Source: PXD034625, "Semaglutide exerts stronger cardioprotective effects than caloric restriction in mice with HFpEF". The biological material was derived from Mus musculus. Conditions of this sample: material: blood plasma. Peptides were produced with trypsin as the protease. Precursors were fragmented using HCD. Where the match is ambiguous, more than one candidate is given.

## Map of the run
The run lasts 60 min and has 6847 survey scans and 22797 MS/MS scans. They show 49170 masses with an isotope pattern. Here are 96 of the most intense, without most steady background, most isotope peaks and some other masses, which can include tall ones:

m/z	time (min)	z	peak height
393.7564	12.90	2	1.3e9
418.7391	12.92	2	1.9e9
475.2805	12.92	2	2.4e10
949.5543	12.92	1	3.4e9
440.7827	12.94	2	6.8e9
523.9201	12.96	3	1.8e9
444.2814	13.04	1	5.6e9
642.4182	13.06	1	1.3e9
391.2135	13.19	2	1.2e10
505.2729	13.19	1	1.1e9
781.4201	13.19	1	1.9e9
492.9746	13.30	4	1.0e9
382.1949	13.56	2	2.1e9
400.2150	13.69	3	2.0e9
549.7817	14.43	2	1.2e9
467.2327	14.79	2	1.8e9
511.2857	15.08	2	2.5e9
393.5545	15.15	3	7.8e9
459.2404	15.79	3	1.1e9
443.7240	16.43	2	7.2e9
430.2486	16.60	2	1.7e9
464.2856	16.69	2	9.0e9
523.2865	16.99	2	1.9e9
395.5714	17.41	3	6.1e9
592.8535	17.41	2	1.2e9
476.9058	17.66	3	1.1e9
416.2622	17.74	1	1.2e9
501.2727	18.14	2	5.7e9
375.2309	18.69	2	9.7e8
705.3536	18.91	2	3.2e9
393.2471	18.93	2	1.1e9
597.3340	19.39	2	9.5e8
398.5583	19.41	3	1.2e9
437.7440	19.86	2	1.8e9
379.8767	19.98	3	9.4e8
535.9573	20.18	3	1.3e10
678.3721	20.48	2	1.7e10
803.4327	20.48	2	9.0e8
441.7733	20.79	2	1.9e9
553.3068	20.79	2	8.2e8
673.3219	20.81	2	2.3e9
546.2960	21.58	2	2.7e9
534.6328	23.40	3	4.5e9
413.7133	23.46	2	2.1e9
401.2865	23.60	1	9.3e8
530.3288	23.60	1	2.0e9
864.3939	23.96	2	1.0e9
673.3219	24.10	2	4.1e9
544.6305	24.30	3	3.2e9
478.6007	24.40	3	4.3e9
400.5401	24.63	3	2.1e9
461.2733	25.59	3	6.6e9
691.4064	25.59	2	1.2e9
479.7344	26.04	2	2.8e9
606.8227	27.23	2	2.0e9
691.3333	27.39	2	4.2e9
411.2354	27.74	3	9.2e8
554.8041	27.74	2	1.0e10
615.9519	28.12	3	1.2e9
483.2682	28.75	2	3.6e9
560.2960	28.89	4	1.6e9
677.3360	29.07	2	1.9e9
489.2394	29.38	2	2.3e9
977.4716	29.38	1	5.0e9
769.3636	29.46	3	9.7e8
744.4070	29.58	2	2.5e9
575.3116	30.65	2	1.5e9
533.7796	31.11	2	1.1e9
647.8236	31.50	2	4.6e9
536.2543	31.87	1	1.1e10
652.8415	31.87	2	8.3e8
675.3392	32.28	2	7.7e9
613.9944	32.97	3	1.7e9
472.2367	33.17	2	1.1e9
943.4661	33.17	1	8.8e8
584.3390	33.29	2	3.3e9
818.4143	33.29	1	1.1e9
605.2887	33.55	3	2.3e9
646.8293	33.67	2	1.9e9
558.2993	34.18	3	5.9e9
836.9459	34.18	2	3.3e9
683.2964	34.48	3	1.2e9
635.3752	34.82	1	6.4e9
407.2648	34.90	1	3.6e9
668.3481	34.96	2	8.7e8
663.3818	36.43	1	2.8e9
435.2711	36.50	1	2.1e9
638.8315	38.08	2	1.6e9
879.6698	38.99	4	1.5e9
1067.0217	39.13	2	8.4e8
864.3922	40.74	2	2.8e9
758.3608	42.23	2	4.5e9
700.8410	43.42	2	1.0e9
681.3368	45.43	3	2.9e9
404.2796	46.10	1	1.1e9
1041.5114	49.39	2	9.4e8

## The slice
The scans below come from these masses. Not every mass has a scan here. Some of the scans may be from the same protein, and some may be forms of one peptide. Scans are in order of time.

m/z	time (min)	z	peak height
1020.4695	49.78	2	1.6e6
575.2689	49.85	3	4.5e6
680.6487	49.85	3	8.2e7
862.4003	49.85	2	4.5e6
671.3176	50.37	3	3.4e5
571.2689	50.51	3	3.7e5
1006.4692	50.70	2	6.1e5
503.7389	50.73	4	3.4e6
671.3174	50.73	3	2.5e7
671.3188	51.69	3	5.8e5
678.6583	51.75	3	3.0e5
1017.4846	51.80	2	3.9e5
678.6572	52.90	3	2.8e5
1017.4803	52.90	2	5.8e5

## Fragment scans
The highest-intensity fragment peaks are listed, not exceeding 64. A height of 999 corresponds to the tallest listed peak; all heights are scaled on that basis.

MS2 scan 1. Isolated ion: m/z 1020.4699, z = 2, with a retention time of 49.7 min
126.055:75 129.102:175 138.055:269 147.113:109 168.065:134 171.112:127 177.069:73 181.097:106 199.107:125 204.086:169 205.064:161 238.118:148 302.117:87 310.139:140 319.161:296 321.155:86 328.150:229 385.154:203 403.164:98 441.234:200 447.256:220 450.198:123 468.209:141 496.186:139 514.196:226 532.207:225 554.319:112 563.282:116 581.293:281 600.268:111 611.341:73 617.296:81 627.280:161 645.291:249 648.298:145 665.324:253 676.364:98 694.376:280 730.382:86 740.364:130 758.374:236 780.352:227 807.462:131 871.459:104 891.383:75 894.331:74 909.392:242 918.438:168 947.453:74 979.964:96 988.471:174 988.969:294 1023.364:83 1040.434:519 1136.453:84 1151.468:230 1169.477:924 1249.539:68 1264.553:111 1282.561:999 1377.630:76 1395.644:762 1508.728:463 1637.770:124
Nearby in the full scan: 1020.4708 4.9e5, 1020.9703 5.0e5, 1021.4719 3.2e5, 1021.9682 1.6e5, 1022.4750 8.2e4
Peptide: M[Oxidation]GPTELLIEMEDW[Dioxidation]KGDK
Match probability: 90%
Other candidates: none
Interpreted peaks:
* 129.10 = y1-H2O
* 147.11 = y1
* 171.11 = int. PT-CO
* 177.07 = a2
* 181.10 = int. PT-H2O
* 199.11 = int. PT
* 205.06 = b2
* 238.12 = b3-CH4SO
* 302.12 = b3
* 310.14 = int. PTE-H2O
* 319.16 = y3
* 328.15 = int. PTE
* 385.15 = b4-H2O
* 403.16 = b4
* 441.23 = int. PTEL
* 447.26 = y4
* 468.21 = b5-CH4SO
* 514.20 = b5-H2O
* 532.21 = b5
* 554.32 = int. PTELL
* 581.29 = b6-CH4SO
* 617.30 = a6
* 627.28 = b6-H2O
* 645.29 = b6
* 648.30 = y5-NH3
* 665.32 = y5
* 694.38 = b7-CH4SO
* 730.38 = a7
* 740.36 = b7-H2O
* 758.37 = b7
* 780.35 = y6
* 807.46 = b8-CH4SO
* 871.46 = b8
* 891.38 = y7-H2O
* 909.39 = y7
* 918.44 = y15^2
* 988.47 = p-CH4SO^2
* 988.97 = p-CH4SO^2 isotope
* 1040.43 = y8
* 1151.47 = y9-H2O
* 1169.48 = y9
* 1264.55 = y10-H2O
* 1282.56 = y10
* 1377.63 = y11-H2O
* 1395.64 = y11
* 1508.73 = y12
* 1637.77 = y13

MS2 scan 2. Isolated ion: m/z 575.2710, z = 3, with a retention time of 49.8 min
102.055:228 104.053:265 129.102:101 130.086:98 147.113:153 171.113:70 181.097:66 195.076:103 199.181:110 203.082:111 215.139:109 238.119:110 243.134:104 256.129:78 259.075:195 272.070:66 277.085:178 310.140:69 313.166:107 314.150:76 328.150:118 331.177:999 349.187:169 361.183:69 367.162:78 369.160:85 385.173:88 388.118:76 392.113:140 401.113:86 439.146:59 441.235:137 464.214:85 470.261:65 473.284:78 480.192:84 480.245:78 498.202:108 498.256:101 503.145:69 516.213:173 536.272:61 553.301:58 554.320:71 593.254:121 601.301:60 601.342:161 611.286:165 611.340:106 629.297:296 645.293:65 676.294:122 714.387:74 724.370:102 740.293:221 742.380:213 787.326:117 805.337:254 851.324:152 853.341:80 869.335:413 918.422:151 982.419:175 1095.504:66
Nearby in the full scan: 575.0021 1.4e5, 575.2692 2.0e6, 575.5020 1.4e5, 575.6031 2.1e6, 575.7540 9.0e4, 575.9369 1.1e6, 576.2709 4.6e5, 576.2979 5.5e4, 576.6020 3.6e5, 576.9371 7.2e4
Against scan 1, the neutral mass is about 316.13 Da lighter. The peaks in common include scan 1's y1. Moved by the same mass: scan 1's y5 to 349.19 (y2 here), y6 to 464.21 (y3 here), y7 to 593.25 (y4 here).
Peptide: MGPTELLIEM[Oxidation]EDW[Oxidation]K
Match probability: 90%
Other candidates: none
Interpreted peaks:
* 102.06 = imm. E
* 104.05 = imm. M
* 129.10 = y1-H2O
* 130.09 = y1-NH3
* 147.11 = y1
* 238.12 = int. GPT-H2O
* 256.13 = int. GPT
* 310.14 = int. PTE-H2O
* 328.15 = int. PTE
* 331.18 = y2-H2O
* 349.19 = y2
* 369.16 = b4-H2O
* 385.17 = int. GPTE
* 392.11 = int. M[Oxidation]ED
* 441.24 = int. PTEL
* 464.21 = y3
* 498.20 = b5-H2O
* 516.21 = b5
* 554.32 = int. PTELL
* 593.25 = y4
* 601.30 = a6
* 611.29 = b6-H2O
* 629.30 = b6
* 676.29 = y5-CH4SO
* 714.39 = a7
* 724.37 = b7-H2O
* 740.29 = y5
* 742.38 = b7
* 805.34 = y6-CH4SO
* 851.32 = y6-H2O
* 869.34 = y6
* 918.42 = y7-CH4SO
* 982.42 = y7
* 1095.50 = y8

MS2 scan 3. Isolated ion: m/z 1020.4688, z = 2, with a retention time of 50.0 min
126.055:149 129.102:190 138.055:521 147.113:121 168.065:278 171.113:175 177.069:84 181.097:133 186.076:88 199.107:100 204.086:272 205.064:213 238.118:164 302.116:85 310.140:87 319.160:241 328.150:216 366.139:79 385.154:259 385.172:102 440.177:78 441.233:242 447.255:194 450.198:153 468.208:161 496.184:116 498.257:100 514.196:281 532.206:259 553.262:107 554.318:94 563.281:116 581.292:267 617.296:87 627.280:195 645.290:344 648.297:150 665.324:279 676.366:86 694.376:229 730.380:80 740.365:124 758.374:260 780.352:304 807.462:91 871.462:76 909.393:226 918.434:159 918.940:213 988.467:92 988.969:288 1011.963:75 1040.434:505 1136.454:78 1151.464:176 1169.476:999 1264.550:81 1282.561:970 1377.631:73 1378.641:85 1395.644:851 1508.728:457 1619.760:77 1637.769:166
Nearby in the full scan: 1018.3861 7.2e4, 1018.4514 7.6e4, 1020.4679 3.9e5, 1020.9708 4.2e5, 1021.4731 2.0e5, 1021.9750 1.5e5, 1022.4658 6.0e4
The same precursor as scan 1 and at about the same time. Shared peaks include that scan's y7, y8, y9, y10, y11, y12, y13 and y15^2.
Peptide: M[Oxidation]GPTELLIEMEDW[Dioxidation]KGDK
Match probability: 90%
Other candidates: none
Interpreted peaks:
* 129.10 = y1-H2O
* 147.11 = y1
* 171.11 = int. PT-CO
* 177.07 = a2
* 181.10 = int. PT-H2O
* 199.11 = int. PT
* 205.06 = b2
* 238.12 = b3-CH4SO
* 302.12 = b3
* 310.14 = int. PTE-H2O
* 319.16 = y3
* 328.15 = int. PTE
* 385.15 = b4-H2O
* 385.17 = int. GPTE
* 441.23 = int. PTEL
* 447.26 = y4
* 468.21 = b5-CH4SO
* 514.20 = b5-H2O
* 532.21 = b5
* 554.32 = int. PTELL
* 581.29 = b6-CH4SO
* 617.30 = a6
* 627.28 = b6-H2O
* 645.29 = b6
* 648.30 = y5-NH3
* 665.32 = y5
* 694.38 = b7-CH4SO
* 730.38 = a7
* 740.37 = b7-H2O
* 758.37 = b7
* 780.35 = y6
* 807.46 = b8-CH4SO
* 871.46 = b8
* 909.39 = y7
* 918.43 = y15^2
* 918.94 = y15^2 isotope
* 988.47 = p-CH4SO^2
* 1011.96 = p-NH3^2
* 1040.43 = y8
* 1151.46 = y9-H2O
* 1169.48 = y9
* 1264.55 = y10-H2O
* 1282.56 = y10
* 1377.63 = y11-H2O
* 1378.64 = y11-H2O isotope
* 1395.64 = y11
* 1508.73 = y12
* 1619.76 = y13-H2O
* 1637.77 = y13

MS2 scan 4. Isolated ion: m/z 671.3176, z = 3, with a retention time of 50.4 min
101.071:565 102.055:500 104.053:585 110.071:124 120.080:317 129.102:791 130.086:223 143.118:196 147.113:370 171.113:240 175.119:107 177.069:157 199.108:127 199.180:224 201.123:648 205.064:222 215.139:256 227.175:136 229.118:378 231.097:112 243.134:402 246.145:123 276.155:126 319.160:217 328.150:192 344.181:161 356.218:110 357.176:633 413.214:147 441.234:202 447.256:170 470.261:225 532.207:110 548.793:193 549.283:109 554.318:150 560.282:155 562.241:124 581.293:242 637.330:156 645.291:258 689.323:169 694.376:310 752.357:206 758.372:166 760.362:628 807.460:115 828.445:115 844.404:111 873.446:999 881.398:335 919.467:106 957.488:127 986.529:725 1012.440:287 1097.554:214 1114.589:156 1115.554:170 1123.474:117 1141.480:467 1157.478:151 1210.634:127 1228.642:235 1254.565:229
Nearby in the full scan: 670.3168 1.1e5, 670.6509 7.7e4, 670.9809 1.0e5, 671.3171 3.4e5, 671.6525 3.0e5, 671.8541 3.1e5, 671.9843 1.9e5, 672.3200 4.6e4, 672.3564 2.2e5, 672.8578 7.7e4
Compared with scan 3, the neutral mass is about 27.99 Da lighter. Shared peaks include that scan's b2, b5, b6, b7, y1, y3 and y4. Shifted by that mass: scan 3's y5 to 637.33, y6 to 752.36, y7 to 881.40, y8 to 1012.44, y9 to 1141.48.
Peptide: M[Oxidation]GPTELLIEMEDW[Trp->Kynurenin]KGDK
Match probability: 90%
Other candidates: none
Interpreted peaks:
* 102.06 = imm. E
* 104.05 = imm. M
* 129.10 = y1-H2O
* 130.09 = y1-NH3
* 147.11 = y1
* 177.07 = a2
* 205.06 = b2
* 319.16 = y3
* 328.15 = int. PTE
* 344.18 = int. TEL
* 356.22 = int. ELL
* 441.23 = int. PTEL
* 447.26 = y4
* 532.21 = b5
* 554.32 = int. PTELL
* 562.24 = y9-H2O^2
* 581.29 = b6-CH4SO
* 637.33 = y5
* 645.29 = b6
* 694.38 = b7-CH4SO
* 752.36 = y6
* 758.37 = b7
* 807.46 = b8-CH4SO
* 881.40 = y7
* 1012.44 = y8
* 1123.47 = y9-H2O
* 1141.48 = y9
* 1254.57 = y10

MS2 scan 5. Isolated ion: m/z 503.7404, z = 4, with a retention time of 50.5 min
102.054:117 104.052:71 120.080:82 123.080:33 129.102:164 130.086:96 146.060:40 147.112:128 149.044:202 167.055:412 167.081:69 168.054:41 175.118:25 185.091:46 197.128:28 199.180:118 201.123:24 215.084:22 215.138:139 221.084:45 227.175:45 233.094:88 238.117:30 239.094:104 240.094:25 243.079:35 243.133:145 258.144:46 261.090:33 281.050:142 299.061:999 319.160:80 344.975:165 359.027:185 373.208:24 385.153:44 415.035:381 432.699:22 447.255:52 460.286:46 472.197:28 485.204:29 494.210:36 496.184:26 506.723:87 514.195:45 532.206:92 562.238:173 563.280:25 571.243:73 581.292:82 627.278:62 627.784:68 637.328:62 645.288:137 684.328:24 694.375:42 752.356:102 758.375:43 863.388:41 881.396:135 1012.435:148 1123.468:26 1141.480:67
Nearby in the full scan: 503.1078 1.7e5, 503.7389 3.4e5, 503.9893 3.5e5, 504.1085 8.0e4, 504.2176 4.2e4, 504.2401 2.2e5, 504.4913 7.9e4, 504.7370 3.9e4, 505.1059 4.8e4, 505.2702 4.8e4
Same neutral mass as scan 4, at another charge and at about the same time. Shared peaks include scan 4's y1, y3, y4, y5, y6, y7, y8 and y9.
Peptide: M[Oxidation]GPTELLIEMEDW[Trp->Kynurenin]KGDK
Match probability: 75%
Other candidates: MGP[Oxidation]TELLIEMEDW[Trp->Kynurenin]KGDK (10%)
Interpreted peaks for the leading candidate:
* 102.05 = imm. E
* 104.05 = imm. M
* 129.10 = y1-H2O
* 130.09 = y1-NH3
* 147.11 = y1
* 238.12 = b3-CH4SO
* 319.16 = y3
* 385.15 = b4-H2O
* 447.26 = y4
* 506.72 = y8^2
* 514.20 = b5-H2O
* 532.21 = b5
* 562.24 = y9-H2O^2
* 571.24 = y9^2
* 581.29 = b6-CH4SO
* 627.28 = b6-H2O
* 627.78 = y10^2
* 637.33 = y5
* 645.29 = b6
* 684.33 = y11^2
* 694.38 = b7-CH4SO
* 752.36 = y6
* 758.38 = b7
* 863.39 = y7-H2O
* 881.40 = y7
* 1012.44 = y8
* 1123.47 = y9-H2O
* 1141.48 = y9

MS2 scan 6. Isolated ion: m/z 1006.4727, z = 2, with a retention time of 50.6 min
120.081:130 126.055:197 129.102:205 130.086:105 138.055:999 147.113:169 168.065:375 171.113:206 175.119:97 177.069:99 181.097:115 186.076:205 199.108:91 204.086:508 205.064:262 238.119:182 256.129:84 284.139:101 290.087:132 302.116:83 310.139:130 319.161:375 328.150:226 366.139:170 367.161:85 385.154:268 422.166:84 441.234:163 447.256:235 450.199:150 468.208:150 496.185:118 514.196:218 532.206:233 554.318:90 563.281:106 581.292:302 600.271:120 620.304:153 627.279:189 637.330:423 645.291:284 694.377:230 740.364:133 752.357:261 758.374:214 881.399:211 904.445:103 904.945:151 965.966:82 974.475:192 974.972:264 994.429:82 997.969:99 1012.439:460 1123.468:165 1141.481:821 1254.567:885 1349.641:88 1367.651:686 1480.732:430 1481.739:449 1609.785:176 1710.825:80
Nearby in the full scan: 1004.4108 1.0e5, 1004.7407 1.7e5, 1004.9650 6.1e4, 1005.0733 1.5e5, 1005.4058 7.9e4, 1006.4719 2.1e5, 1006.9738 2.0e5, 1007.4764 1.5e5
Same neutral mass as scan 4, in a different charge state and at about the same time. The peaks in common include that scan's y3, y4, y5, y6, y7, y8, y9 and y10.
Peptide: M[Oxidation]GPTELLIEMEDW[Trp->Kynurenin]KGDK
Match probability: 90%
Other candidates: none
Interpreted peaks:
* 129.10 = y1-H2O
* 130.09 = y1-NH3
* 147.11 = y1
* 171.11 = int. PT-CO
* 177.07 = a2
* 181.10 = int. PT-H2O
* 199.11 = int. PT
* 205.06 = b2
* 238.12 = b3-CH4SO
* 256.13 = int. GPT
* 302.12 = b3
* 310.14 = int. PTE-H2O
* 319.16 = y3
* 328.15 = int. PTE
* 385.15 = b4-H2O
* 441.23 = int. PTEL
* 447.26 = y4
* 468.21 = b5-CH4SO
* 514.20 = b5-H2O
* 532.21 = b5
* 554.32 = int. PTELL
* 581.29 = b6-CH4SO
* 620.30 = y5-NH3
* 627.28 = b6-H2O
* 637.33 = y5
* 645.29 = b6
* 694.38 = b7-CH4SO
* 740.36 = b7-H2O
* 752.36 = y6
* 758.37 = b7
* 881.40 = y7
* 904.45 = y15^2
* 904.95 = y15^2 isotope
* 974.48 = p-CH4SO^2
* 974.97 = p-CH4SO^2 isotope
* 994.43 = y8-H2O
* 1012.44 = y8
* 1123.47 = y9-H2O
* 1141.48 = y9
* 1254.57 = y10
* 1349.64 = y11-H2O
* 1367.65 = y11
* 1480.73 = y12
* 1481.74 = y12 isotope
* 1609.79 = y13
* 1710.83 = y14

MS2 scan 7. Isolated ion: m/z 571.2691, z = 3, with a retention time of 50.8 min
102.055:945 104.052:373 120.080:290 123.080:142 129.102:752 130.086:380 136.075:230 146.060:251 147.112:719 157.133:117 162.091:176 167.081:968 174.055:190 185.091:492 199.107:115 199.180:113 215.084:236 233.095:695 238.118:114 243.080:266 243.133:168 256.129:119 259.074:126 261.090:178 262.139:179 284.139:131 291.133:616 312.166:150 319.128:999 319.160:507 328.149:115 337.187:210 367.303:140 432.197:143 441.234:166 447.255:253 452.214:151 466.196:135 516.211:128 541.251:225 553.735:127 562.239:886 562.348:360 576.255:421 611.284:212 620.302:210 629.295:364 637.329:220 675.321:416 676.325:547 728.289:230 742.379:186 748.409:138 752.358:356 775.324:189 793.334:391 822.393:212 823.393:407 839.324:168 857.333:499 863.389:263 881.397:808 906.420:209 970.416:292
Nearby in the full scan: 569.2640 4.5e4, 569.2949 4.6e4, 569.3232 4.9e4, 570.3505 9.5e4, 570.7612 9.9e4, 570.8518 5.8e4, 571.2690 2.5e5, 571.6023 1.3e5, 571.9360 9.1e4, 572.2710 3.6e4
Compared with scan 2, this peptide measures about 12.01 Da lighter. The peaks in common include scan 2's b5, b6, b7 and y1. Moved by the same mass: that scan's y2 to 337.19, y3 to 452.21, y5 to 728.29, y6 to 857.33, y7 to 970.42.
Peptide: MGPTELLIEM[Oxidation]EDW[Trp->Kynurenin]K
Match probability: 90%
Other candidates: none
Interpreted peaks:
* 102.06 = imm. E
* 104.05 = imm. M
* 129.10 = y1-H2O
* 130.09 = y1-NH3
* 147.11 = y1
* 238.12 = int. GPT-H2O
* 256.13 = int. GPT
* 291.13 = y4^2
* 328.15 = int. PTE
* 337.19 = y2
* 441.23 = int. PTEL
* 452.21 = y3
* 516.21 = b5
* 611.28 = b6-H2O
* 629.30 = b6
* 728.29 = y5
* 742.38 = b7
* 793.33 = y6-CH4SO
* 839.32 = y6-H2O
* 857.33 = y6
* 906.42 = y7-CH4SO
* 970.42 = y7

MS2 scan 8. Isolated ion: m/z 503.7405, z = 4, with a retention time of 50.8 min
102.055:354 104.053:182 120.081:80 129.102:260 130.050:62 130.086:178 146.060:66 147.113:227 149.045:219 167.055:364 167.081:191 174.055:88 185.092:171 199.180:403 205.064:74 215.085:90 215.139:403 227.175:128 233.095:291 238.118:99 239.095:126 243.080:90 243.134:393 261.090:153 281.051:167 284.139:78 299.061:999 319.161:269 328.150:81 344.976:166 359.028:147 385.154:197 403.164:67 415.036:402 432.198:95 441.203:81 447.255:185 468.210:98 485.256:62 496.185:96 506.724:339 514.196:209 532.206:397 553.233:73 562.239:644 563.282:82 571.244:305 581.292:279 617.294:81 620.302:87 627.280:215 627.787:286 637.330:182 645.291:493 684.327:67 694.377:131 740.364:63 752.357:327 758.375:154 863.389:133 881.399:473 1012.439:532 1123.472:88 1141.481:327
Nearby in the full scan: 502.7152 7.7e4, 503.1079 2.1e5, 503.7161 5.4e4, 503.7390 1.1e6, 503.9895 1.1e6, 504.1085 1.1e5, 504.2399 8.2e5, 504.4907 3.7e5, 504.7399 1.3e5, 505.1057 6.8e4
The same neutral mass as scan 4, in a different charge state and at about the same time. The peaks in common include that scan's y1, y3, y4, y5, y6, y7, y8 and y9.
Peptide: M[Oxidation]GPTELLIEMEDW[Trp->Kynurenin]KGDK
Match probability: 90%
Other candidates: none
Interpreted peaks:
* 102.06 = imm. E
* 104.05 = imm. M
* 129.10 = y1-H2O
* 130.09 = y1-NH3
* 147.11 = y1
* 199.18 = int. LL-CO
* 205.06 = b2
* 215.14 = int. EL-CO
* 227.18 = int. LL
* 233.10 = int. EM-CO
* 238.12 = b3-CH4SO
* 243.08 = int. EM-H2O
* 243.13 = int. EL
* 261.09 = int. EM
* 319.16 = y3
* 328.15 = int. PTE
* 385.15 = b4-H2O
* 403.16 = b4
* 432.20 = y7-H2O^2
* 441.20 = y7^2
* 447.26 = y4
* 468.21 = b5-CH4SO
* 506.72 = y8^2
* 514.20 = b5-H2O
* 532.21 = b5
* 562.24 = y9-H2O^2
* 571.24 = y9^2
* 581.29 = b6-CH4SO
* 617.29 = a6
* 620.30 = y5-NH3
* 627.28 = b6-H2O
* 627.79 = y10^2
* 637.33 = y5
* 645.29 = b6
* 684.33 = y11^2
* 694.38 = b7-CH4SO
* 740.36 = b7-H2O
* 752.36 = y6
* 758.38 = b7
* 863.39 = y7-H2O
* 881.40 = y7
* 1012.44 = y8
* 1123.47 = y9-H2O
* 1141.48 = y9

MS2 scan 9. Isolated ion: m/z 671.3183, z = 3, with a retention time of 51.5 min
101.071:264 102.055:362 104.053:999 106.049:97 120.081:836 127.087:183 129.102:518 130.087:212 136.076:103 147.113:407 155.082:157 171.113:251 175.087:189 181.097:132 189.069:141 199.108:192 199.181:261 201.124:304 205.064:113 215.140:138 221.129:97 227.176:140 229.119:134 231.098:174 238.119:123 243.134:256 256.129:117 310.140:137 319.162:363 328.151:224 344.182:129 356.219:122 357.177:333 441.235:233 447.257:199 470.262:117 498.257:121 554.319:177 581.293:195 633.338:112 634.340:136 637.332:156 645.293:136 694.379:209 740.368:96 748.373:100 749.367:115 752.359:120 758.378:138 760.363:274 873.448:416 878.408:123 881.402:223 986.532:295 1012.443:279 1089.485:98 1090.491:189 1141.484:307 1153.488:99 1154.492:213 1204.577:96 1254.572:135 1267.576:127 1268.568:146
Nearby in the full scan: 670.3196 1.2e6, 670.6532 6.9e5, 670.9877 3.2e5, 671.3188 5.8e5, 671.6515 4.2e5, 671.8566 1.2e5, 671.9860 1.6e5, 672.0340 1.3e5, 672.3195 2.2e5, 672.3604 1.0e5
Same neutral mass as scan 8, in a different charge state. The peaks in common include that scan's y1, y3, y4, y5, y6, y7, y8 and y9.
Peptide: M[Oxidation]GPTELLIEMEDW[Trp->Kynurenin]KGDK
Match probability: 80%
Other candidates: MGP[Oxidation]TELLIEMEDW[Trp->Kynurenin]KGDK (5%)
Interpreted peaks for the leading candidate:
* 102.06 = imm. E
* 104.05 = imm. M
* 129.10 = y1-H2O
* 130.09 = y1-NH3
* 147.11 = y1
* 205.06 = b2
* 238.12 = b3-CH4SO
* 256.13 = int. GPT
* 310.14 = int. PTE-H2O
* 319.16 = y3
* 328.15 = int. PTE
* 344.18 = int. TEL
* 356.22 = int. ELL
* 441.24 = int. PTEL
* 447.26 = y4
* 554.32 = int. PTELL
* 581.29 = b6-CH4SO
* 637.33 = y5
* 645.29 = b6
* 694.38 = b7-CH4SO
* 740.37 = b7-H2O
* 752.36 = y6
* 758.38 = b7
* 881.40 = y7
* 1012.44 = y8
* 1141.48 = y9
* 1254.57 = y10

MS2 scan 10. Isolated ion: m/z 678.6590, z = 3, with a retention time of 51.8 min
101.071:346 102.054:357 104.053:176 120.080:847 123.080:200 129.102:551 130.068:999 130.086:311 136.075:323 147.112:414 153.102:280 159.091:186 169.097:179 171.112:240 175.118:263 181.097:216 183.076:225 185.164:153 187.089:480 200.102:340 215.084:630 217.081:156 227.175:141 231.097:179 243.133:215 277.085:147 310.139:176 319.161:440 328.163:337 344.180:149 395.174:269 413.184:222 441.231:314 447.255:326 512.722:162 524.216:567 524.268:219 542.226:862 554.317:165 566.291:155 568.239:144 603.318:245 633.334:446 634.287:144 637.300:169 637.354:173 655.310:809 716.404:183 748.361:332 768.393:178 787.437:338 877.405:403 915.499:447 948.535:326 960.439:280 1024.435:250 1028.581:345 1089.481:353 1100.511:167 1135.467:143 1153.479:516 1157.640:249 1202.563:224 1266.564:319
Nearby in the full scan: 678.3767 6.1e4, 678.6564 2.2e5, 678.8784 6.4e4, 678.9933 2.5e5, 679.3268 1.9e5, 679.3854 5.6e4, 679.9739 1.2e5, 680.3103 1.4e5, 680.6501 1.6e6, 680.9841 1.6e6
Relative to scan 3, this peptide measures about 5.97 Da lighter. Shared peaks include scan 3's y1, y3 and y4.
Peptide: [Delta:H(2)C(2)]-MGPTELLIEM[Oxidation]EDWKGDK
Match probability: 85%
Other candidates: none
Interpreted peaks:
* 102.05 = imm. E
* 104.05 = imm. M
* 129.10 = y1-H2O
* 130.07 = a1
* 130.09 = y1-NH3
* 147.11 = y1
* 159.09 = imm. W
* 187.09 = a2
* 215.08 = b2
* 227.18 = int. LL
* 231.10 = int. TE
* 243.13 = int. EL
* 277.09 = int. EM[Oxidation]
* 319.16 = y3
* 344.18 = int. TEL
* 395.17 = b4-H2O
* 413.18 = b4
* 441.23 = int. PTEL
* 447.26 = y4
* 512.72 = y8^2
* 524.22 = b5-H2O
* 542.23 = b5
* 554.32 = int. PTELL
* 568.24 = y9-H2O^2
* 633.33 = y5
* 637.30 = b6-H2O
* 655.31 = b6
* 748.36 = y6
* 768.39 = b7
* 877.41 = y7
* 960.44 = y8-CH4SO
* 1024.44 = y8
* 1089.48 = y9-CH4SO
* 1135.47 = y9-H2O
* 1153.48 = y9
* 1202.56 = y10-CH4SO
* 1266.56 = y10

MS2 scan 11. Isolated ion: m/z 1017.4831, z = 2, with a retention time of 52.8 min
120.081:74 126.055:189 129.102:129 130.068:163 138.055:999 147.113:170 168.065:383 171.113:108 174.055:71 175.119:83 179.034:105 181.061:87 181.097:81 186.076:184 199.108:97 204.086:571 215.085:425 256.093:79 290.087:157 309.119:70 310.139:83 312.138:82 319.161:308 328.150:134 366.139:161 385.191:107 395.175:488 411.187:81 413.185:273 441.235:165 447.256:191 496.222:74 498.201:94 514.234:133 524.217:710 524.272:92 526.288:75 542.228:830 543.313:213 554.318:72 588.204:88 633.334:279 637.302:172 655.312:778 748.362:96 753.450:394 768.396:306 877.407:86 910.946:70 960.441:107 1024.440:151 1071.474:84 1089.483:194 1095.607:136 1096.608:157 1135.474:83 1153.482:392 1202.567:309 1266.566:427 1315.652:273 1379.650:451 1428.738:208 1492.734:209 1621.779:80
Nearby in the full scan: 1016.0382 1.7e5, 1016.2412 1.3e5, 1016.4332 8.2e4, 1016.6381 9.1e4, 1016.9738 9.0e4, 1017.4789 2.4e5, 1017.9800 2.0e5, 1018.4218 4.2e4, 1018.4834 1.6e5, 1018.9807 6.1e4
Same neutral mass as scan 10, at another charge. Recurring here: that scan's y3, y4, y5, y6, y7, y8, y9 and y10.
Peptide: [Delta:H(2)C(2)]-MGPTELLIEM[Oxidation]EDWKGDK
Match probability: 90%
Other candidates: none
Interpreted peaks:
* 129.10 = y1-H2O
* 130.07 = a1
* 147.11 = y1
* 171.11 = int. PT-CO
* 181.10 = int. PT-H2O
* 199.11 = int. PT
* 215.09 = b2
* 310.14 = int. PTE-H2O
* 312.14 = b3
* 319.16 = y3
* 328.15 = int. PTE
* 385.19 = a4
* 395.18 = b4-H2O
* 413.19 = b4
* 441.24 = int. PTEL
* 447.26 = y4
* 514.23 = a5
* 524.22 = b5-H2O
* 542.23 = b5
* 554.32 = int. PTELL
* 633.33 = y5
* 637.30 = b6-H2O
* 655.31 = b6
* 748.36 = y6
* 768.40 = b7
* 877.41 = y7
* 960.44 = y8-CH4SO
* 1024.44 = y8
* 1089.48 = y9-CH4SO
* 1135.47 = y9-H2O
* 1153.48 = y9
* 1202.57 = y10-CH4SO
* 1266.57 = y10
* 1315.65 = y11-CH4SO
* 1379.65 = y11
* 1428.74 = y12-CH4SO
* 1492.73 = y12
* 1621.78 = y13

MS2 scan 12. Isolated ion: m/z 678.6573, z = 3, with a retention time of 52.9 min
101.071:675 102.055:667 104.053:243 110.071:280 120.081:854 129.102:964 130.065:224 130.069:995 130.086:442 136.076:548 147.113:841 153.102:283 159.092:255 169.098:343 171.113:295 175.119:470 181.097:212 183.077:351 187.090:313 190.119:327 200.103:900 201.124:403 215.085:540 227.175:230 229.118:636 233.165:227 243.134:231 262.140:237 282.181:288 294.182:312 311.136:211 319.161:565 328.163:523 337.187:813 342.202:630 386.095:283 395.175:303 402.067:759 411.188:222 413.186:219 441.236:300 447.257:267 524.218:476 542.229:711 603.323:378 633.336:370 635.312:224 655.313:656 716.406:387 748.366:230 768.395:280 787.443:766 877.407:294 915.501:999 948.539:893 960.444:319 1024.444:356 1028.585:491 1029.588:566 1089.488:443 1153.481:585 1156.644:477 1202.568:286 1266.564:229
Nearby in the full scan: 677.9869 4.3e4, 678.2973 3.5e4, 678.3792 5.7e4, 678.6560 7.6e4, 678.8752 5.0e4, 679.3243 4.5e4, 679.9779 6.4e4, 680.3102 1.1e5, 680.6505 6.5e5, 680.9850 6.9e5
The same neutral mass as scan 11, in a different charge state and at about the same time. Recurring here: that scan's y3, y4, y5, y6, y7, y8, y9 and y10.
Peptide: [Delta:H(2)C(2)]-MGPTELLIEM[Oxidation]EDWKGDK
Match probability: 90%
Other candidates: none
Interpreted peaks:
* 102.06 = imm. E
* 104.05 = imm. M
* 129.10 = y1-H2O
* 130.07 = a1
* 130.09 = y1-NH3
* 147.11 = y1
* 159.09 = imm. W
* 187.09 = a2
* 215.09 = b2
* 262.14 = y2
* 319.16 = y3
* 395.18 = b4-H2O
* 413.19 = b4
* 441.24 = int. PTEL
* 447.26 = y4
* 524.22 = b5-H2O
* 542.23 = b5
* 633.34 = y5
* 655.31 = b6
* 748.37 = y6
* 768.40 = b7
* 877.41 = y7
* 960.44 = y8-CH4SO
* 1024.44 = y8
* 1089.49 = y9-CH4SO
* 1153.48 = y9
* 1202.57 = y10-CH4SO
* 1266.56 = y10

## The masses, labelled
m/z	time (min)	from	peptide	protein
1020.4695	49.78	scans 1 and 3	M[Oxidation]GPTELLIEMEDW[Dioxidation]KGDK	Fgb
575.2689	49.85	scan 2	MGPTELLIEM[Oxidation]EDW[Oxidation]K	Fgb
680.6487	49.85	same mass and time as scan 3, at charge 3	M[Oxidation]GPTELLIEMEDW[Dioxidation]KGDK	Fgb
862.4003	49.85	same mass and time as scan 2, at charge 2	MGPTELLIEM[Oxidation]EDW[Oxidation]K	Fgb
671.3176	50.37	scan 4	M[Oxidation]GPTELLIEMEDW[Trp->Kynurenin]KGDK	Fgb
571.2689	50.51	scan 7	MGPTELLIEM[Oxidation]EDW[Trp->Kynurenin]K	Fgb
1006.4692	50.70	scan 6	M[Oxidation]GPTELLIEMEDW[Trp->Kynurenin]KGDK	Fgb
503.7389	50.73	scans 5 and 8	M[Oxidation]GPTELLIEMEDW[Trp->Kynurenin]KGDK	Fgb
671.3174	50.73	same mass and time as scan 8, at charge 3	M[Oxidation]GPTELLIEMEDW[Trp->Kynurenin]KGDK	Fgb
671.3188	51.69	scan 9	M[Oxidation]GPTELLIEMEDW[Trp->Kynurenin]KGDK (site uncertain)	Fgb
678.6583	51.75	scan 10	[Delta:H(2)C(2)]-MGPTELLIEM[Oxidation]EDWKGDK	Fgb
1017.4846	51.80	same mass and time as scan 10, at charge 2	[Delta:H(2)C(2)]-MGPTELLIEM[Oxidation]EDWKGDK	Fgb
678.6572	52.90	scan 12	[Delta:H(2)C(2)]-MGPTELLIEM[Oxidation]EDWKGDK	Fgb
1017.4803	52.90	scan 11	[Delta:H(2)C(2)]-MGPTELLIEM[Oxidation]EDWKGDK	Fgb

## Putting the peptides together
- Scans 1, 2, 3, 4, 5, 6, 7, 8, 9, 10, 11 and 12: 2 peptides of Fibrinogen beta chain (Fgb, Q8K0E8). These scans cover residues 325-341 of its 481 residues.